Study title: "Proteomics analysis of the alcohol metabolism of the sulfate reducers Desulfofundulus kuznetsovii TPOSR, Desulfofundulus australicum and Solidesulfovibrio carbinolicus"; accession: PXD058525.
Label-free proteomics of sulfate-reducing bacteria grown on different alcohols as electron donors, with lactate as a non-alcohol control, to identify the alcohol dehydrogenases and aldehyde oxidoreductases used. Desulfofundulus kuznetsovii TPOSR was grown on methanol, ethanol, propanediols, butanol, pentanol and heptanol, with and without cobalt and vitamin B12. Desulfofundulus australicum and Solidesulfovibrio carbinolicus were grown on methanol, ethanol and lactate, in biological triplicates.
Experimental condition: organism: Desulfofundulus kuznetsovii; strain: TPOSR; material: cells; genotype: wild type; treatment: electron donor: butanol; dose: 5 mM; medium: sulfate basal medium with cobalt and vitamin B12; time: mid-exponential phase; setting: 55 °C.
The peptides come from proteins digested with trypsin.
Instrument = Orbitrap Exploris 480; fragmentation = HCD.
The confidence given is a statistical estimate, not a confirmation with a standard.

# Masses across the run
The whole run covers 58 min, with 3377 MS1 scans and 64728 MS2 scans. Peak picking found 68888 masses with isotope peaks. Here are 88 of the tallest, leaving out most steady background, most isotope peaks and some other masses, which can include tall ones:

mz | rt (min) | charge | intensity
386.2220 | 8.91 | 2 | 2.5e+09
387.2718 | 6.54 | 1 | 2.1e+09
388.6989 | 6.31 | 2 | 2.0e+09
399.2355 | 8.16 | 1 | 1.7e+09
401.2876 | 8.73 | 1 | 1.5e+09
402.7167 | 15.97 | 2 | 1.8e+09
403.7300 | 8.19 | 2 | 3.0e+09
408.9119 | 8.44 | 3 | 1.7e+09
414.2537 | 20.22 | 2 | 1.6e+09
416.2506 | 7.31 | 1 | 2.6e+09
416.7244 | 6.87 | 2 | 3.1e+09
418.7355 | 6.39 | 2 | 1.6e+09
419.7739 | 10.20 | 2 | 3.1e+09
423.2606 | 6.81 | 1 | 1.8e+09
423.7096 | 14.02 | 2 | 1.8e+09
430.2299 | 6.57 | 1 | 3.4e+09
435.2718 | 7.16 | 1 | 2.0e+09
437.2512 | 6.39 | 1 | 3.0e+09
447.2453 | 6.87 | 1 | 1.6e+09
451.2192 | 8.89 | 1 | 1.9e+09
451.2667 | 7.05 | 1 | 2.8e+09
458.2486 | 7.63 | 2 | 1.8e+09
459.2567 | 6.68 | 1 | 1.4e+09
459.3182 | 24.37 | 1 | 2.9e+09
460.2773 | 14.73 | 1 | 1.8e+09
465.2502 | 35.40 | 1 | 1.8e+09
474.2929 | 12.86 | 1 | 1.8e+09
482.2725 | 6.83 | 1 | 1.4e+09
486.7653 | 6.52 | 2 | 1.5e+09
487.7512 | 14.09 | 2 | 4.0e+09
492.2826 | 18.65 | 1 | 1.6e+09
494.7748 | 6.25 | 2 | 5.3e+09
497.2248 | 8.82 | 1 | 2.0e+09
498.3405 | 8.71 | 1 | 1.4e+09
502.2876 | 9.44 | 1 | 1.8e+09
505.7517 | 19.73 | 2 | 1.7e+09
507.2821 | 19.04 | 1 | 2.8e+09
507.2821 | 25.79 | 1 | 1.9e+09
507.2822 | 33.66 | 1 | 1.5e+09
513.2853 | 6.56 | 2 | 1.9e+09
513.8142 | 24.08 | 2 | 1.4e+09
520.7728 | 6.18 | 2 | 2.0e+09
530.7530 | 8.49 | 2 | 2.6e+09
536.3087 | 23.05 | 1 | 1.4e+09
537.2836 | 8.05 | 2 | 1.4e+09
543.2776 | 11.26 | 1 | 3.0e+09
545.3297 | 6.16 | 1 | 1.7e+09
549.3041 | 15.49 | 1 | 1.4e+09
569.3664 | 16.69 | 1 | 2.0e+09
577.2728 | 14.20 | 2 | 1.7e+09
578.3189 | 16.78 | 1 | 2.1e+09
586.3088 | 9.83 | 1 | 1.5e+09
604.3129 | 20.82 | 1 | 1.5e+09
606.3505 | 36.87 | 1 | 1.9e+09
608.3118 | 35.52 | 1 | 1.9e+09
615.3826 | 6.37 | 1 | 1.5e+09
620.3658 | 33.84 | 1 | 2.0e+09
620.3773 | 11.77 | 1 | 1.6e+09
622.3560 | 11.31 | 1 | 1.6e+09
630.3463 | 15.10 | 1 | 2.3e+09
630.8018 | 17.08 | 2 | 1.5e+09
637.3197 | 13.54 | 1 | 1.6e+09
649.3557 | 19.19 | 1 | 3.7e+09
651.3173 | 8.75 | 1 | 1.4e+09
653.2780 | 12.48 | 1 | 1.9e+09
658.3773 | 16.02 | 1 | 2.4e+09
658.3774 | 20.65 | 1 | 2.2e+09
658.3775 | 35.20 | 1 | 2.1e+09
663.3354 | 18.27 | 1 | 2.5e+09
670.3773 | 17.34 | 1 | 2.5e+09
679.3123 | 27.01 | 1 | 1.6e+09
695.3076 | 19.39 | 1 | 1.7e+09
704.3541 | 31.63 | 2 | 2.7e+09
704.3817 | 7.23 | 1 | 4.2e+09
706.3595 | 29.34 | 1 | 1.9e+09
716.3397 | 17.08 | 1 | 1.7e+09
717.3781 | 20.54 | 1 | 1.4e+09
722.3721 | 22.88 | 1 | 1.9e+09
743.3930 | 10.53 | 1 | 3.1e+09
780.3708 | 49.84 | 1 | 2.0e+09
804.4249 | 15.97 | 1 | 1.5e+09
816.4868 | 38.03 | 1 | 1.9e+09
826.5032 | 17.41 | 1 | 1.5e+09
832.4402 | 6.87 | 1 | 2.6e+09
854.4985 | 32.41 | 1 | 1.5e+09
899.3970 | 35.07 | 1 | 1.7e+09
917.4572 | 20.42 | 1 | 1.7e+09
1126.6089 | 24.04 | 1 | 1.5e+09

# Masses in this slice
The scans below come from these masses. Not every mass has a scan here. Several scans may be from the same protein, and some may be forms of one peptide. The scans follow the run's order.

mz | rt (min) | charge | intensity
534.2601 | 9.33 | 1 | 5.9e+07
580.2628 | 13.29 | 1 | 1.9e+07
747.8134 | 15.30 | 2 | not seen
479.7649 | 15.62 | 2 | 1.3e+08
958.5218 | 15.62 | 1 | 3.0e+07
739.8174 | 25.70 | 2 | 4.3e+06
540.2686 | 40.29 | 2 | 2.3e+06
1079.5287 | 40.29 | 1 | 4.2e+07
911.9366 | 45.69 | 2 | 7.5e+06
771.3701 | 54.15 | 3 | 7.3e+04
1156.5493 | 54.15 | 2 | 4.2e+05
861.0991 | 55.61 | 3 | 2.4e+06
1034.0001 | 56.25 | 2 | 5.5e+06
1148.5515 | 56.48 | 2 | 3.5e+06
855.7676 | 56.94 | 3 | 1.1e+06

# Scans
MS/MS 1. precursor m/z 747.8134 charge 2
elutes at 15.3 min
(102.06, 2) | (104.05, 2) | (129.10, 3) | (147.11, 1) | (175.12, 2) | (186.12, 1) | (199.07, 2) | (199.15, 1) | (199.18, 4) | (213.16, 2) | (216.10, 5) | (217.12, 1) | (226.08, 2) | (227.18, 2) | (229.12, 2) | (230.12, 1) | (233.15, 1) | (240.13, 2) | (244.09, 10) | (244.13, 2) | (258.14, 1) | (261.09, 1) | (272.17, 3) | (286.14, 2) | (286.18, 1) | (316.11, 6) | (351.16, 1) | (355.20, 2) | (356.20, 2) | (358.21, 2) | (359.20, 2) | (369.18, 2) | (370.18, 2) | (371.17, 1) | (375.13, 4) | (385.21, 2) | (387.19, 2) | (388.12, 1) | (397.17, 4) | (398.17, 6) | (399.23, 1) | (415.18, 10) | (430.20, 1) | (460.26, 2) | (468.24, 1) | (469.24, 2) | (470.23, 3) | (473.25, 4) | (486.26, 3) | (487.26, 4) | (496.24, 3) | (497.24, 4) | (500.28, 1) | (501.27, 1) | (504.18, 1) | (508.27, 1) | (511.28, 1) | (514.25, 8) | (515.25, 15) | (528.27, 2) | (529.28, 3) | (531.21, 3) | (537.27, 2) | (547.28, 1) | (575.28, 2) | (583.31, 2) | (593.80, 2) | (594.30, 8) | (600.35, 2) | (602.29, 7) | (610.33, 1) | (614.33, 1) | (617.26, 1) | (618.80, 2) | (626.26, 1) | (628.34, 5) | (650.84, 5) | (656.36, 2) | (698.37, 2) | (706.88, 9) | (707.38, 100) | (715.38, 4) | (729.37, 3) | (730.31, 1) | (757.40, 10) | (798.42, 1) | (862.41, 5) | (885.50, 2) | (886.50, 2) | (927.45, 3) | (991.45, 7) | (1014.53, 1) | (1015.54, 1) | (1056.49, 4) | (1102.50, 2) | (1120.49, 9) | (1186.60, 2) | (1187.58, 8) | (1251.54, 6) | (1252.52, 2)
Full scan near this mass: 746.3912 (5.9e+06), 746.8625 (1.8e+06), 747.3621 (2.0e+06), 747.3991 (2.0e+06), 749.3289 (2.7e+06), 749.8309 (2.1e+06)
Sequences that fit:
#1 NEMEEM(ox)IENSPR (very high)
Peak annotations:
ion	m/z
b2	244.09
y9	1120.49
y5	602.29
y8	991.45
y10	1251.54
a2	216.10
y7	862.41
y6	715.38
b3	375.13
y4	473.25
y8++	496.24
y2	272.17
y8-CH4SO	927.45
imm. M	104.05
y3	359.20
b2-H2O	226.08
imm. E	102.06
y9-H2O	1102.50
y1	175.12
b4	504.18
y10++	626.26
y10-H2O++	617.26

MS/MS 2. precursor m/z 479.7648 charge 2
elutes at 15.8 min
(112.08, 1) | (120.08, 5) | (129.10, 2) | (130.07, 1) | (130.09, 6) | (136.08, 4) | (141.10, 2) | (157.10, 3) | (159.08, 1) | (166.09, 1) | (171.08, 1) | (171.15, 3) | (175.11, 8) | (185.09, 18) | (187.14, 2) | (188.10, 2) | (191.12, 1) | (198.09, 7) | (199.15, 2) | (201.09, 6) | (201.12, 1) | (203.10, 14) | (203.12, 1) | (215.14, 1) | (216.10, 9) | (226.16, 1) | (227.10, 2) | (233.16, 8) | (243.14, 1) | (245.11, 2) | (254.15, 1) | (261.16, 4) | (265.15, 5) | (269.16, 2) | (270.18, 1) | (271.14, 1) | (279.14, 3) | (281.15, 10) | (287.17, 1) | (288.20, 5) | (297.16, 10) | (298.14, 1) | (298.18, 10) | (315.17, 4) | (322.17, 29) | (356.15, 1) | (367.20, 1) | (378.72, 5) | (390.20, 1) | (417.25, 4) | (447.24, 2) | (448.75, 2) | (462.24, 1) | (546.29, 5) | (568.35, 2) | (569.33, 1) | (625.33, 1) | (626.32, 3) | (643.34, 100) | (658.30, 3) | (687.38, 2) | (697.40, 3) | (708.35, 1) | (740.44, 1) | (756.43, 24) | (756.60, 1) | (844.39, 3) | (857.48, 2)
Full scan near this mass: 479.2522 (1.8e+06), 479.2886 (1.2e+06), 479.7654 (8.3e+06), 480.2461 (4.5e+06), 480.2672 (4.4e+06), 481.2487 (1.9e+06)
Sequences that fit:
#1 TTLPEELR (high)
Peak annotations:
ion	m/z
y5	643.34
y5++	322.17
y6	756.43
b2-H2O	185.09
b2	203.10
b3-H2O	298.18
a2	175.11
y4	546.29
y2	288.20
y6++	378.72
y3	417.25
y5-NH3	626.32
y7	857.48
TL-CO internal	187.14
PE internal	227.10
PEE internal	356.15
EL internal	243.14
y5-H2O	625.33
TL internal	215.14

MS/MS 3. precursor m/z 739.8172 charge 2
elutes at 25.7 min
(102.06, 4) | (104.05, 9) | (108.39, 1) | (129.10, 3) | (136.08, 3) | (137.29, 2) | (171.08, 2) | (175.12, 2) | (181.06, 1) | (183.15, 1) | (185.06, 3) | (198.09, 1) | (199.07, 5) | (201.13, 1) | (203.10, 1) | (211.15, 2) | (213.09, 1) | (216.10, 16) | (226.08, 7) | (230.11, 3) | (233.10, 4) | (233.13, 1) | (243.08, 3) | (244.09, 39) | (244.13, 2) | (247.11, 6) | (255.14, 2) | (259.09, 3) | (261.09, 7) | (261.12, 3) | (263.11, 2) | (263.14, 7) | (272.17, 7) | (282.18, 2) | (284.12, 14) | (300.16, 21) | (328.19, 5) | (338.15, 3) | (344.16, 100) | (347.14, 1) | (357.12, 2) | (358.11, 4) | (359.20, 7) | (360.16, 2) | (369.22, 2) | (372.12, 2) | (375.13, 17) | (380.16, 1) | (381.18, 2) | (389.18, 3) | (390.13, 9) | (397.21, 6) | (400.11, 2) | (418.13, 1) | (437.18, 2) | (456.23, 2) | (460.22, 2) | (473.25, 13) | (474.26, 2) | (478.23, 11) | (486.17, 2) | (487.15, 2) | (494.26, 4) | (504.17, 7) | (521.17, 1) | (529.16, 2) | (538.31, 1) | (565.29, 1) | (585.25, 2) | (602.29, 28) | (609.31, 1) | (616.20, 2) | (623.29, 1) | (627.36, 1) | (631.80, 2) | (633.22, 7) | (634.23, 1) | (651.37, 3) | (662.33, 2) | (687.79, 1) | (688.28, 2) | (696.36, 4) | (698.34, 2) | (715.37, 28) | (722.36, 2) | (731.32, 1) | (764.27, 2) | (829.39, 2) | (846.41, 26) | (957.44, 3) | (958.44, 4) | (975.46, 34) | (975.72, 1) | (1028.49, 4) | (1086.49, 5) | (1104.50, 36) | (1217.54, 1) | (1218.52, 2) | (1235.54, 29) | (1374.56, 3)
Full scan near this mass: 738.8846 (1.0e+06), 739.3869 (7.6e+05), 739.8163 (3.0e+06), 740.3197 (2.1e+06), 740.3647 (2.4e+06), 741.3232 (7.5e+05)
Against scan 1, the neutral mass is about 15.99 Da lighter. The peaks in common include scan 1's b3, b4, y1, y2, y3, y4, y5 and y6. Shifted by that mass: scan 1's y7 to 846.41, y8 to 975.46, y9 to 1104.50, y10 to 1235.54.
Sequences that fit:
#1 NEMEEMIENSPR (very high)
Peak annotations:
ion	m/z
b2	244.09
y9	1104.50
y8	975.46
y10	1235.54
y5	602.29
y6	715.37
y7	846.41
b3	375.13
a2	216.10
y4	473.25
imm. M	104.05
EME internal	390.13
y2	272.17
EM internal	261.09
b4	504.17
y3	359.20
b2-H2O	226.08
b5	633.22
y9-H2O	1086.49
y8-NH3	958.44
b3-NH3	358.11
imm. E	102.06
EM-CO internal	233.10
y8-H2O	957.44
EE internal	259.09
EM-H2O internal	243.08
y1	175.12
y7-NH3	829.39
y2-NH3	255.14
y6-NH3	698.34
y10-NH3	1218.52
b4-NH3	487.15
b5-NH3	616.20
b4-H2O	486.17
EME-H2O internal	372.12
b3-H2O	357.12
a3	347.14
MEEM internal	521.17

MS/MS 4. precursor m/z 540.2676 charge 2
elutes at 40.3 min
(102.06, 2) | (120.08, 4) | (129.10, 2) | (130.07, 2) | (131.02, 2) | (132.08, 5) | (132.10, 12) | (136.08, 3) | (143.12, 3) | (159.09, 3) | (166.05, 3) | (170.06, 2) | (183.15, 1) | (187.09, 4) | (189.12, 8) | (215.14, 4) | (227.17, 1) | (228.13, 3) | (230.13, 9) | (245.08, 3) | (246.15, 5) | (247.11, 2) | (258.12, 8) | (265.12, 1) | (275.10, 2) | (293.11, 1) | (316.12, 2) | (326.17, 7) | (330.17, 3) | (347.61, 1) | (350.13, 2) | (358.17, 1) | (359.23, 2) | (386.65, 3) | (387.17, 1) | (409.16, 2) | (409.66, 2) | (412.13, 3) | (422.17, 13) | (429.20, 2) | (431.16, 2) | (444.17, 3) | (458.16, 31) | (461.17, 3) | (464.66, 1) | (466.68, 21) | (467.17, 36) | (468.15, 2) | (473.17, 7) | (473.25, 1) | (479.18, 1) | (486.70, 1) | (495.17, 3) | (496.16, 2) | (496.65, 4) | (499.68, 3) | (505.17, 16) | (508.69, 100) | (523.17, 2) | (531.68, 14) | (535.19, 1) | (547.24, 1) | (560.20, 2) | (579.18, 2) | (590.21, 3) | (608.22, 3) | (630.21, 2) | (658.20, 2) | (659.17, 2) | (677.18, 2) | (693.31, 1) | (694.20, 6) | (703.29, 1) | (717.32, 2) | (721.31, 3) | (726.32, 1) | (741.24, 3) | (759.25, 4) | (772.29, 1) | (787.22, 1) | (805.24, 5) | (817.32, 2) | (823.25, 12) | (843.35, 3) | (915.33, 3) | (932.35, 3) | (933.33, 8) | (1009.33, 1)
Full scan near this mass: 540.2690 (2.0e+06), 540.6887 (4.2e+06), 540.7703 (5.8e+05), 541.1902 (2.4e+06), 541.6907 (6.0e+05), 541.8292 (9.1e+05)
Sequences that fit:
#1 EYADEILGGL (high)
Peak annotations:
ion	m/z
y1	132.10
y2	189.12
y3	246.15
b5	608.22
b6	721.31
imm. Y	136.08
b5-H2O	590.21
b4-H2O	461.17
y3-H2O	228.13
y4	359.23
a1	102.06
b2-H2O	275.10
b4	479.18
a2	265.12
b6-H2O	703.29
a6	693.31
b2	293.11

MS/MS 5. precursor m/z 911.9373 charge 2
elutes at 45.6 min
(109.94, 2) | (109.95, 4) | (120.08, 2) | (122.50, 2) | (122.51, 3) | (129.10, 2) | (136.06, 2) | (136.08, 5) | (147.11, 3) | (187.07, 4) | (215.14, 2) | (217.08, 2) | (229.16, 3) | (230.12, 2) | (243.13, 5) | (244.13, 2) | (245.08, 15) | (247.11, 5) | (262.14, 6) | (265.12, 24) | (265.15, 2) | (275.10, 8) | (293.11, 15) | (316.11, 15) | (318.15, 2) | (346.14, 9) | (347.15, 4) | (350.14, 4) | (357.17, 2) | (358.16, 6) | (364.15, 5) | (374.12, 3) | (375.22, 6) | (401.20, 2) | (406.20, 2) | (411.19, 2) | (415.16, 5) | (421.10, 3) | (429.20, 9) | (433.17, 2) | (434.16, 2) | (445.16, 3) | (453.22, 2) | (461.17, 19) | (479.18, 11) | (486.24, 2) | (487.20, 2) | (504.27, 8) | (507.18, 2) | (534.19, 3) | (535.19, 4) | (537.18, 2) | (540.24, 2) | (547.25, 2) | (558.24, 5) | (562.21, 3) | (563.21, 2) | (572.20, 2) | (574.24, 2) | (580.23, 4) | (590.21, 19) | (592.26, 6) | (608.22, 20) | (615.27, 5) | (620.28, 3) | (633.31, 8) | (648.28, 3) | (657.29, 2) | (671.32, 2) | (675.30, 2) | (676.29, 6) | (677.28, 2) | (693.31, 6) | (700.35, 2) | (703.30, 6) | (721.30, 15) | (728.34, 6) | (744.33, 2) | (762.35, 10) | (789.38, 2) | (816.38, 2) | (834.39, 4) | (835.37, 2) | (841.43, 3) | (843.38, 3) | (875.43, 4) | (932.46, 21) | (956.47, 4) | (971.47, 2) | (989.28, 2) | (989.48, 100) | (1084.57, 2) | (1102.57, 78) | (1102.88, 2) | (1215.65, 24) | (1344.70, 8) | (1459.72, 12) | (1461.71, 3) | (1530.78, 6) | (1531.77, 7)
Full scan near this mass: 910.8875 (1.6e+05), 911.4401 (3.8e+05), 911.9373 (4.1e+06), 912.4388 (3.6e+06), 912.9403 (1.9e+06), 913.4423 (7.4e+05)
Against scan 4, the neutral mass is about 743.34 Da heavier. Shared peaks include that scan's b2, b4, b5 and b6. Moved by the same mass: that scan's y1 to 875.43 (y7 here), y2 to 932.46 (y8 here), y3 to 989.48 (y9 here), y4 to 1102.57 (y10 here).
Sequences that fit:
#1 EYADEILGGLEEELDK (very high)
Peak annotations:
ion	m/z
y9	989.48
y10	1102.57
y11	1215.65
a2	265.12
y8	932.46
b5	608.22
b4-H2O	461.17
b5-H2O	590.21
b6	721.30
b2	293.11
DE internal	245.08
ADE internal	316.11
y13	1459.72
b4	479.18
y6	762.35
b3-H2O	346.14
ADEI internal	429.20
y4	504.27
y5	633.31
b2-H2O	275.10
y12	1344.70
DEI internal	358.16
a6	693.31
b6-H2O	703.30
y3	375.22
y2	262.14
b3	364.15
imm. Y	136.08
EI internal	243.13
a5	580.23
y7	875.43
AD internal	187.07
YAD internal	350.14
b7	834.39
y1	147.11
EELD internal	487.20
y2-H2O	244.13
y9-H2O++	486.24
y1-H2O	129.10
y9-H2O	971.47
DE-CO internal	217.08
b7-H2O	816.38
EI-CO internal	215.14

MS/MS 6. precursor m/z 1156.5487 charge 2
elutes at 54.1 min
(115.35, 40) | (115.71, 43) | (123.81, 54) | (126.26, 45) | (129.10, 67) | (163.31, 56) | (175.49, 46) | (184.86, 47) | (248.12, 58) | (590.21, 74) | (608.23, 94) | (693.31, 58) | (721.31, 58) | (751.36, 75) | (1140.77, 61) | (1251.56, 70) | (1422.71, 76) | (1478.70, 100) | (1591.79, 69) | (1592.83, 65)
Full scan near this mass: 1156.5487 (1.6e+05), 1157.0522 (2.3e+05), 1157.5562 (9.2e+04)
Relative to scan 5, this peptide measures about 489.22 Da heavier. Shared peaks include scan 5's b5 and b6. Shifted by that mass: scan 5's y2 to 751.36 (y6 here), y6 to 1251.56 (y10 here), y9 to 1478.70 (y13 here), y10 to 1591.79 (y14 here).
Sequences that fit:
#1 EYADEILGGLEEELDKIM(ox)TQ (high)
Peak annotations:
ion	m/z
y13	1478.70
b5	608.23
y6	751.36
b5-H2O	590.21
y10	1251.56
y14	1591.79
b6	721.31
a6	693.31
y2	248.12

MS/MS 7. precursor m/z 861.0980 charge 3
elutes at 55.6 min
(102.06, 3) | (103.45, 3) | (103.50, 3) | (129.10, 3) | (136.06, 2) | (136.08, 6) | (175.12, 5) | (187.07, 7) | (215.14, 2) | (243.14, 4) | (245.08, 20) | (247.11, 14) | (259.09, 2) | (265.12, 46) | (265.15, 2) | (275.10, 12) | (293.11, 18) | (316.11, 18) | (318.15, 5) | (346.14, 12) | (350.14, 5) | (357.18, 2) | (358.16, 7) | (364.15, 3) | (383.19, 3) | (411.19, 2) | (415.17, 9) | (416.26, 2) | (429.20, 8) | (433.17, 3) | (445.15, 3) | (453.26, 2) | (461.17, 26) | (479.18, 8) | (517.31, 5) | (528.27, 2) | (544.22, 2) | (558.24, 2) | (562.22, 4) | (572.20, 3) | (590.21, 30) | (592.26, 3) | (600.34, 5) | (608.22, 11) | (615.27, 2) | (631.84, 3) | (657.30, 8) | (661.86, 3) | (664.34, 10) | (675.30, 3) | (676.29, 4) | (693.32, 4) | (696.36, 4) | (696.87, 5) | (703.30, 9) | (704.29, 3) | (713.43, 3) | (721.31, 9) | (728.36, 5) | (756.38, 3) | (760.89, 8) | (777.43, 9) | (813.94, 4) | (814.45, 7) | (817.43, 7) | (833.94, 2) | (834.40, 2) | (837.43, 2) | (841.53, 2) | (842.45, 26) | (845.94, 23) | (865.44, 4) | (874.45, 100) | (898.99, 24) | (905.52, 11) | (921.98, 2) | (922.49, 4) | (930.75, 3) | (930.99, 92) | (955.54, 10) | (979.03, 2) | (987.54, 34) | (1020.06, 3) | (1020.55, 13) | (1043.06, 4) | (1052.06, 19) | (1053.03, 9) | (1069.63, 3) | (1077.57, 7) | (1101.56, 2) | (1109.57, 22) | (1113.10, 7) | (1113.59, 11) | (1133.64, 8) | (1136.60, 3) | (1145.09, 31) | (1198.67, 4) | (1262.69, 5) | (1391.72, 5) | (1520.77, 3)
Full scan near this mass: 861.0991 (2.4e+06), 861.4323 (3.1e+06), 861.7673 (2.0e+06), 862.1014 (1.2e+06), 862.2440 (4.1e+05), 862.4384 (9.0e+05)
Against scan 6, this peptide measures about 269.19 Da heavier. Recurring here: scan 6's b5 and b6. Shifted by that mass: scan 6's y2 to 517.31 (y4 here), y6 to 1020.55 (y8 here), y10 to 1520.77 (y12 here).
Sequences that fit:
#1 EYADEILGGLEEELDKIM(ox)TQIR (very high)
Peak annotations:
ion	m/z
y15++	874.45
y16++	930.99
a2	265.12
y17++	987.54
y20++	1145.09
b5-H2O	590.21
y15-CH4SO++	842.45
b4-H2O	461.17
y16-CH4SO++	898.99
y14++	845.94
y19++	1109.57
DE internal	245.08
y18++	1052.06
ADE internal	316.11
b2	293.11
y8	1020.55
b2-H2O	275.10
b3-H2O	346.14
y7	905.52
b5	608.22
y17-CH4SO++	955.54
y5	664.34
y6	777.43
b6-H2O	703.30
b6	721.31
y12++	760.89
ADEI internal	429.20
y9	1133.64
b4	479.18
DEI internal	358.16
y13++	817.43
AD internal	187.07
y14-CH4SO++ iso1	814.45
y19-CH4SO++	1077.57
imm. Y	136.08
y10	1262.69
y11++ iso1	696.87
y5-CH4SO	600.34
y1	175.12
y11	1391.72
y4	517.31
YAD internal	350.14
y14-CH4SO++	813.94
y11++	696.36
EI internal	243.14
y15-H2O++	865.44
a6	693.32
y16-NH3++	922.49
y18-H2O++	1043.06
y10-CH4SO	1198.67
y12	1520.77
b3	364.15
y10++	631.84
a1	102.06
y18-CH4SO++	1020.06
y6-CH4SO	713.43
y7-CH4SO	841.53
EI-CO internal	215.14
y3	416.26
y16-H2O++	921.98
y7++	453.26
EE internal	259.09
y14-NH3++	837.43
GGLE internal	357.18
y17-NH3++	979.03

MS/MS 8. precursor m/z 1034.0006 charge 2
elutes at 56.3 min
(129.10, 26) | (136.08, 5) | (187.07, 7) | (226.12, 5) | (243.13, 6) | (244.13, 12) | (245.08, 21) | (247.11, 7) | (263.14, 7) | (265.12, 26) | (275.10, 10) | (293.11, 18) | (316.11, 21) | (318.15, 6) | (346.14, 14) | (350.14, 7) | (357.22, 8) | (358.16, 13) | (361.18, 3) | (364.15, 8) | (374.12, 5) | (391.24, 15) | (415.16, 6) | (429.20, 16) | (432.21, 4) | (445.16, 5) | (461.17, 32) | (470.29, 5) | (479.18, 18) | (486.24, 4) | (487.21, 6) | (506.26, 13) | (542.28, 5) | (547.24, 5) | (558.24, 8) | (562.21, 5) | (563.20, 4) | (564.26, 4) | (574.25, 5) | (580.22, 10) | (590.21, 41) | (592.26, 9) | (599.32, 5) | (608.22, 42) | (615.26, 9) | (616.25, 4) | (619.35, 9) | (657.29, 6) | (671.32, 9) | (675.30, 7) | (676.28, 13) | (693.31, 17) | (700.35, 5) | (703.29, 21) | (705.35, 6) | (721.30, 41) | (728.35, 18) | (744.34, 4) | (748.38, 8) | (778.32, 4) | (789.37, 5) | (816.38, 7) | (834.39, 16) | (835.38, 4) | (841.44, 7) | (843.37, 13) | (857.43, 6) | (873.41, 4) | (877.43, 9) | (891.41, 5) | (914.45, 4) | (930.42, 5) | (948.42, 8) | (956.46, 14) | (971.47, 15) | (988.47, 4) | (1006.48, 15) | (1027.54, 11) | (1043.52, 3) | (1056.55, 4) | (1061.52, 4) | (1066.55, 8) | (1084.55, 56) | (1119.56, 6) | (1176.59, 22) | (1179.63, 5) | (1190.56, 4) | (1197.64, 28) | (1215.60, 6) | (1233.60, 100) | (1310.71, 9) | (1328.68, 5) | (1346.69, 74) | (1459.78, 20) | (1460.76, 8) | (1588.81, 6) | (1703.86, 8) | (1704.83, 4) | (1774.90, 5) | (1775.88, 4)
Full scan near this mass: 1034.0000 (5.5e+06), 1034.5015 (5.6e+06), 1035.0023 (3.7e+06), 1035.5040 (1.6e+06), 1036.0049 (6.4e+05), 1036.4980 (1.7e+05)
Compared with scan 5, the neutral mass is about 244.13 Da heavier. Shared peaks include that scan's b2, b3, b4, b5, b6 and b7. Shifted by that mass: that scan's y1 to 391.24 (y3 here), y2 to 506.26 (y4 here), y3 to 619.35 (y5 here), y4 to 748.38 (y6 here), y5 to 877.43 (y7 here).
Sequences that fit:
#1 EYADEILGGLEEELDKIM (very high)
Peak annotations:
ion	m/z
y11	1233.60
y12	1346.69
b5	608.22
b5-H2O	590.21
b6	721.30
b4-H2O	461.17
a2	265.12
y10	1176.59
DE internal	245.08
ADE internal	316.11
b6-H2O	703.29
y13	1459.78
b2	293.11
b4	479.18
a6	693.31
ADEI internal	429.20
b7	834.39
y3	391.24
y8	1006.48
b3-H2O	346.14
DEI internal	358.16
y4	506.26
DK internal	244.13
a5	580.22
b2-H2O	275.10
y5	619.35
y7	877.43
b9	948.42
b3	364.15
y6	748.38
y15	1703.86
y2	263.14
b7-H2O	816.38
AD internal	187.07
YAD internal	350.14
y9	1119.56
y11-H2O	1215.60
y14	1588.81
EELD internal	487.21
EI internal	243.13
b8	891.41
imm. Y	136.08
y12-H2O	1328.68
y16	1774.90
b9-H2O	930.42
y8-H2O	988.47
b10	1061.52
b8-H2O	873.41
b11	1190.56

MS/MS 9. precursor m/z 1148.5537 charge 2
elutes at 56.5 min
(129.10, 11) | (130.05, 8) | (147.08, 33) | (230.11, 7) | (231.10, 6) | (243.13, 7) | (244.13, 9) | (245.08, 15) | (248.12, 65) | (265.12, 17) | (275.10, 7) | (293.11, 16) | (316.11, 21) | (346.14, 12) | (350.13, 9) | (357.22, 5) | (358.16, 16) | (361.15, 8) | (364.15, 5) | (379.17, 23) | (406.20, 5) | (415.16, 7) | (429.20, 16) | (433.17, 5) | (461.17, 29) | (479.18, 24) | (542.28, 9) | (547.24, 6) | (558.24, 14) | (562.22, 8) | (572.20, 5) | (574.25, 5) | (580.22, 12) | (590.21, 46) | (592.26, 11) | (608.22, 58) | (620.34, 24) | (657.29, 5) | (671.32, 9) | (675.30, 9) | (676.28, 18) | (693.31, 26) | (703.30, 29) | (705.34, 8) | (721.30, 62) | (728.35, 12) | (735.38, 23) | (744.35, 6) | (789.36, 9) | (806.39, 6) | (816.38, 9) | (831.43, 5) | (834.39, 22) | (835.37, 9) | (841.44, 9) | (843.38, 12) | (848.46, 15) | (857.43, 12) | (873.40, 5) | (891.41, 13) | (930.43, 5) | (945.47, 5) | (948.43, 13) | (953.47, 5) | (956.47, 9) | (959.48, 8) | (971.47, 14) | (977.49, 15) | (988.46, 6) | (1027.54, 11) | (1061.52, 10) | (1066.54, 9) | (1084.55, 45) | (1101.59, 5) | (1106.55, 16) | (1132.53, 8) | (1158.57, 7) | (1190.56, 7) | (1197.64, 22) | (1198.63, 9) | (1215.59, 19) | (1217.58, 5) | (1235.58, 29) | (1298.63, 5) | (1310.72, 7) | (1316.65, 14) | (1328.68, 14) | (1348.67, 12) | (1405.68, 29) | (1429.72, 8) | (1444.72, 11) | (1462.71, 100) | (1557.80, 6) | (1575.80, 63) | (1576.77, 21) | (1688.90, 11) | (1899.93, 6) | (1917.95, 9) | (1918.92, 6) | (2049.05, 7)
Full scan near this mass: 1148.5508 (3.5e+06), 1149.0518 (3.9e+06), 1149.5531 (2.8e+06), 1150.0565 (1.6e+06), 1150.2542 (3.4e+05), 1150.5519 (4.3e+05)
Relative to scan 6, this peptide measures about 15.99 Da lighter. The peaks in common include scan 6's b5, b6 and y2. Shifted by that mass: scan 6's y6 to 735.38, y10 to 1235.58, y13 to 1462.71, y14 to 1575.80.
Sequences that fit:
#1 EYADEILGGLEEELDKIMTQ (very high)
Peak annotations:
ion	m/z
y13	1462.71
y2	248.12
y14	1575.80
b6	721.30
b5	608.22
b5-H2O	590.21
y1	147.08
b6-H2O	703.30
b4-H2O	461.17
y12	1405.68
y10	1235.58
a6	693.31
b4	479.18
y5	620.34
y6	735.38
y3	379.17
b7	834.39
ADE internal	316.11
a2	265.12
y9	1106.55
DEI internal	358.16
b2	293.11
ADEI internal	429.20
DE internal	245.08
y7	848.46
y8	977.49
b9	948.43
b8	891.41
a5	580.22
y11	1348.67
b3-H2O	346.14
y15	1688.90
b10	1061.52
b17	1917.95
YAD internal	350.13
b7-H2O	816.38
DK internal	244.13
b17++	959.48
y1-NH3	130.05
y3-H2O	361.15
b11	1190.56
b2-H2O	275.10
EI internal	243.13
y2-H2O	230.11
y2-NH3	231.10
y14-H2O	1557.80
a7	806.39
b17-H2O	1899.93
b8-H2O	873.40
b3	364.15
b9-H2O	930.43
y7-NH3	831.43
y10-H2O	1217.58

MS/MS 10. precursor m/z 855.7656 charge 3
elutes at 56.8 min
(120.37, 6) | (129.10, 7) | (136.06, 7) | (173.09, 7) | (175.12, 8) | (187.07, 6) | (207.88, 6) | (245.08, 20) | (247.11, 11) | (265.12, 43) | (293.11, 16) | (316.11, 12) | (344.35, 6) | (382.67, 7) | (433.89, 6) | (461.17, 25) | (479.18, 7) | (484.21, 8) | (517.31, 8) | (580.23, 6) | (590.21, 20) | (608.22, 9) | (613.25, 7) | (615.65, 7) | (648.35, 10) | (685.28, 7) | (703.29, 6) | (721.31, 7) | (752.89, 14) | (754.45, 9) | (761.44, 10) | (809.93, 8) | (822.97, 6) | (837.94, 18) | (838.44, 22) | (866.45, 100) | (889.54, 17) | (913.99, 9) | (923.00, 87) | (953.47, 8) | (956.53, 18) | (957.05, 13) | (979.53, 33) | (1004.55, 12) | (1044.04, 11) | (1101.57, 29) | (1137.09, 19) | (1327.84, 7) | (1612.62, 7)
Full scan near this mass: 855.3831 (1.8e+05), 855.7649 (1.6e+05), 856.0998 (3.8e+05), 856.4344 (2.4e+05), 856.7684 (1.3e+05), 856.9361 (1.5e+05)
Compared with scan 7, this peptide measures about 16.00 Da lighter. Recurring here: scan 7's b2, b4, b5, b6, y1 and y4. Moved by the same mass, divided by the ion's charge: scan 7's y5 to 648.35, y6 to 761.44, y7 to 889.54, y8 to 1004.55, y12++ to 752.89.
Sequences that fit:
#1 EYADEILGGLEEELDKIMTQIR (very high)
Peak annotations:
ion	m/z
y15++	866.45
y16++	923.00
a2	265.12
y17++	979.53
y19++	1101.57
b4-H2O	461.17
y14++ iso1	838.44
DE internal	245.08
b5-H2O	590.21
y20++	1137.09
y14++	837.94
y7	889.54
b2	293.11
y12++	752.89
ADE internal	316.11
y8	1004.55
y18++	1044.04
y5	648.35
y6	761.44
y16-H2O++	913.99
b5	608.22
y1	175.12
y4	517.31
b4	479.18
b6	721.31
b6-H2O	703.29
a5	580.23
AD internal	187.07

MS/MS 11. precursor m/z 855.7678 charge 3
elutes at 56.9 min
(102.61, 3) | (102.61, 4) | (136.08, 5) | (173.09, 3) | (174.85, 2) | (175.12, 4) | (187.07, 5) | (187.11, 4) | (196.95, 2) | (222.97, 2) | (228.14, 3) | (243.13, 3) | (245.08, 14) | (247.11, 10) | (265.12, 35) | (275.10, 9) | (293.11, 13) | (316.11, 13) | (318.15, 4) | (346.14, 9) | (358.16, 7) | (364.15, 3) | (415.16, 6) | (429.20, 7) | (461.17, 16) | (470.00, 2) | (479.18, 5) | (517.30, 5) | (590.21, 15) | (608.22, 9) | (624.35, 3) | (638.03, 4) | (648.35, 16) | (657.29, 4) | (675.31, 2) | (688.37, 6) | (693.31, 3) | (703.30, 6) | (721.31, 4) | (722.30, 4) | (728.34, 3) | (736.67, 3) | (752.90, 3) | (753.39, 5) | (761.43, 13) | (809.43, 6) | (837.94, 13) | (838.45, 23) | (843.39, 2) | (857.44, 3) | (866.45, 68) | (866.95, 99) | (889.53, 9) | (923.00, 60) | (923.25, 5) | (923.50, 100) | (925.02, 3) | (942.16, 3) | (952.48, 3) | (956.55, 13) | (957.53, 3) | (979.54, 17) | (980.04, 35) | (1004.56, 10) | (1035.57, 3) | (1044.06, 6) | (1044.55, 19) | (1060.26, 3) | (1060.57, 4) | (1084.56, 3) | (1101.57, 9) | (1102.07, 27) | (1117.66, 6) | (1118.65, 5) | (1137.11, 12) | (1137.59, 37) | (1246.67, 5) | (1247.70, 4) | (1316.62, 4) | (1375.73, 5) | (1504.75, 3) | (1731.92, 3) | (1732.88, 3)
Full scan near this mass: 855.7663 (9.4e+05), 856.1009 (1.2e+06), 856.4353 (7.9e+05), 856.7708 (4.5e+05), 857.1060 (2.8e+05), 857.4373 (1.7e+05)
The same precursor as scan 10 and at about the same time. Recurring here: that scan's y8, y12++, y14++, y15++, y16++, y17++, y18++ and y19++.
Sequences that fit:
#1 EYADEILGGLEEELDKIMTQIR (very high)
Peak annotations:
ion	m/z
y16++ iso1	923.50
y15++ iso1	866.95
y15++	866.45
y16++	923.00
a2	265.12
y17++ iso1	980.04
y14++ iso1	838.45
y17++	979.54
b4-H2O	461.17
y5	648.35
b5-H2O	590.21
DE internal	245.08
b2	293.11
y14++	837.94
ADE internal	316.11
y6	761.43
y8	1004.56
y19++	1101.57
b3-H2O	346.14
b5	608.22
y7	889.53
b2-H2O	275.10
DEI internal	358.16
ADEI internal	429.20
y11++	688.37
y18++	1044.06
y9	1117.66
b6-H2O	703.30
y13++	809.43
y10	1246.67
b4	479.18
AD internal	187.07
y4	517.30
imm. Y	136.08
y11	1375.73
y1	175.12
b6	721.31
y15	1731.92
y12	1504.75
y12++	752.90
LGG internal	228.14
y15-H2O++	857.44
a6	693.31
b3	364.15
EI internal	243.13

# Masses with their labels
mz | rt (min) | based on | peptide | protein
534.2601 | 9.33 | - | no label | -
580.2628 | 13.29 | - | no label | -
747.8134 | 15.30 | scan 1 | NEMEEM(ox)IENSPR | ATPase (A0A1M6KGH9)
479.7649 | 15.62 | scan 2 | TTLPEELR | ATPase (A0A1M6KGH9)
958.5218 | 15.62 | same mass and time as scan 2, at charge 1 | TTLPEELR | ATPase (A0A1M6KGH9)
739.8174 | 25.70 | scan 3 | NEMEEMIENSPR | ATPase (A0A1M6KGH9)
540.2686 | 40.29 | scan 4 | EYADEILGGL | ATPase (A0A1M6KGH9)
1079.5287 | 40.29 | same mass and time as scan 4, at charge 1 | EYADEILGGL | ATPase (A0A1M6KGH9)
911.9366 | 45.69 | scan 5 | EYADEILGGLEEELDK | ATPase (A0A1M6KGH9)
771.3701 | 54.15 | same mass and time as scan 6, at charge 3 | EYADEILGGLEEELDKIM(ox)TQ | ATPase (A0A1M6KGH9)
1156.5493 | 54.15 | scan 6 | EYADEILGGLEEELDKIM(ox)TQ | ATPase (A0A1M6KGH9)
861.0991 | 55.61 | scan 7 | EYADEILGGLEEELDKIM(ox)TQIR | ATPase (A0A1M6KGH9)
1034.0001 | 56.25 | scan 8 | EYADEILGGLEEELDKIM | ATPase (A0A1M6KGH9)
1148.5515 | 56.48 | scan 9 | EYADEILGGLEEELDKIMTQ | ATPase (A0A1M6KGH9)
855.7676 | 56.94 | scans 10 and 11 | EYADEILGGLEEELDKIMTQIR | ATPase (A0A1M6KGH9)

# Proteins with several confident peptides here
- Scans 1, 2, 3, 4, 5, 6, 7, 8, 9, 10 and 11: 7 peptides of ATPase (SAMN02745219_02880, A0A1M6KGH9, Desulfofundulus thermosubterraneus). These scans cover residues 8-19, 42-49 and 117-138 of its 160 residues.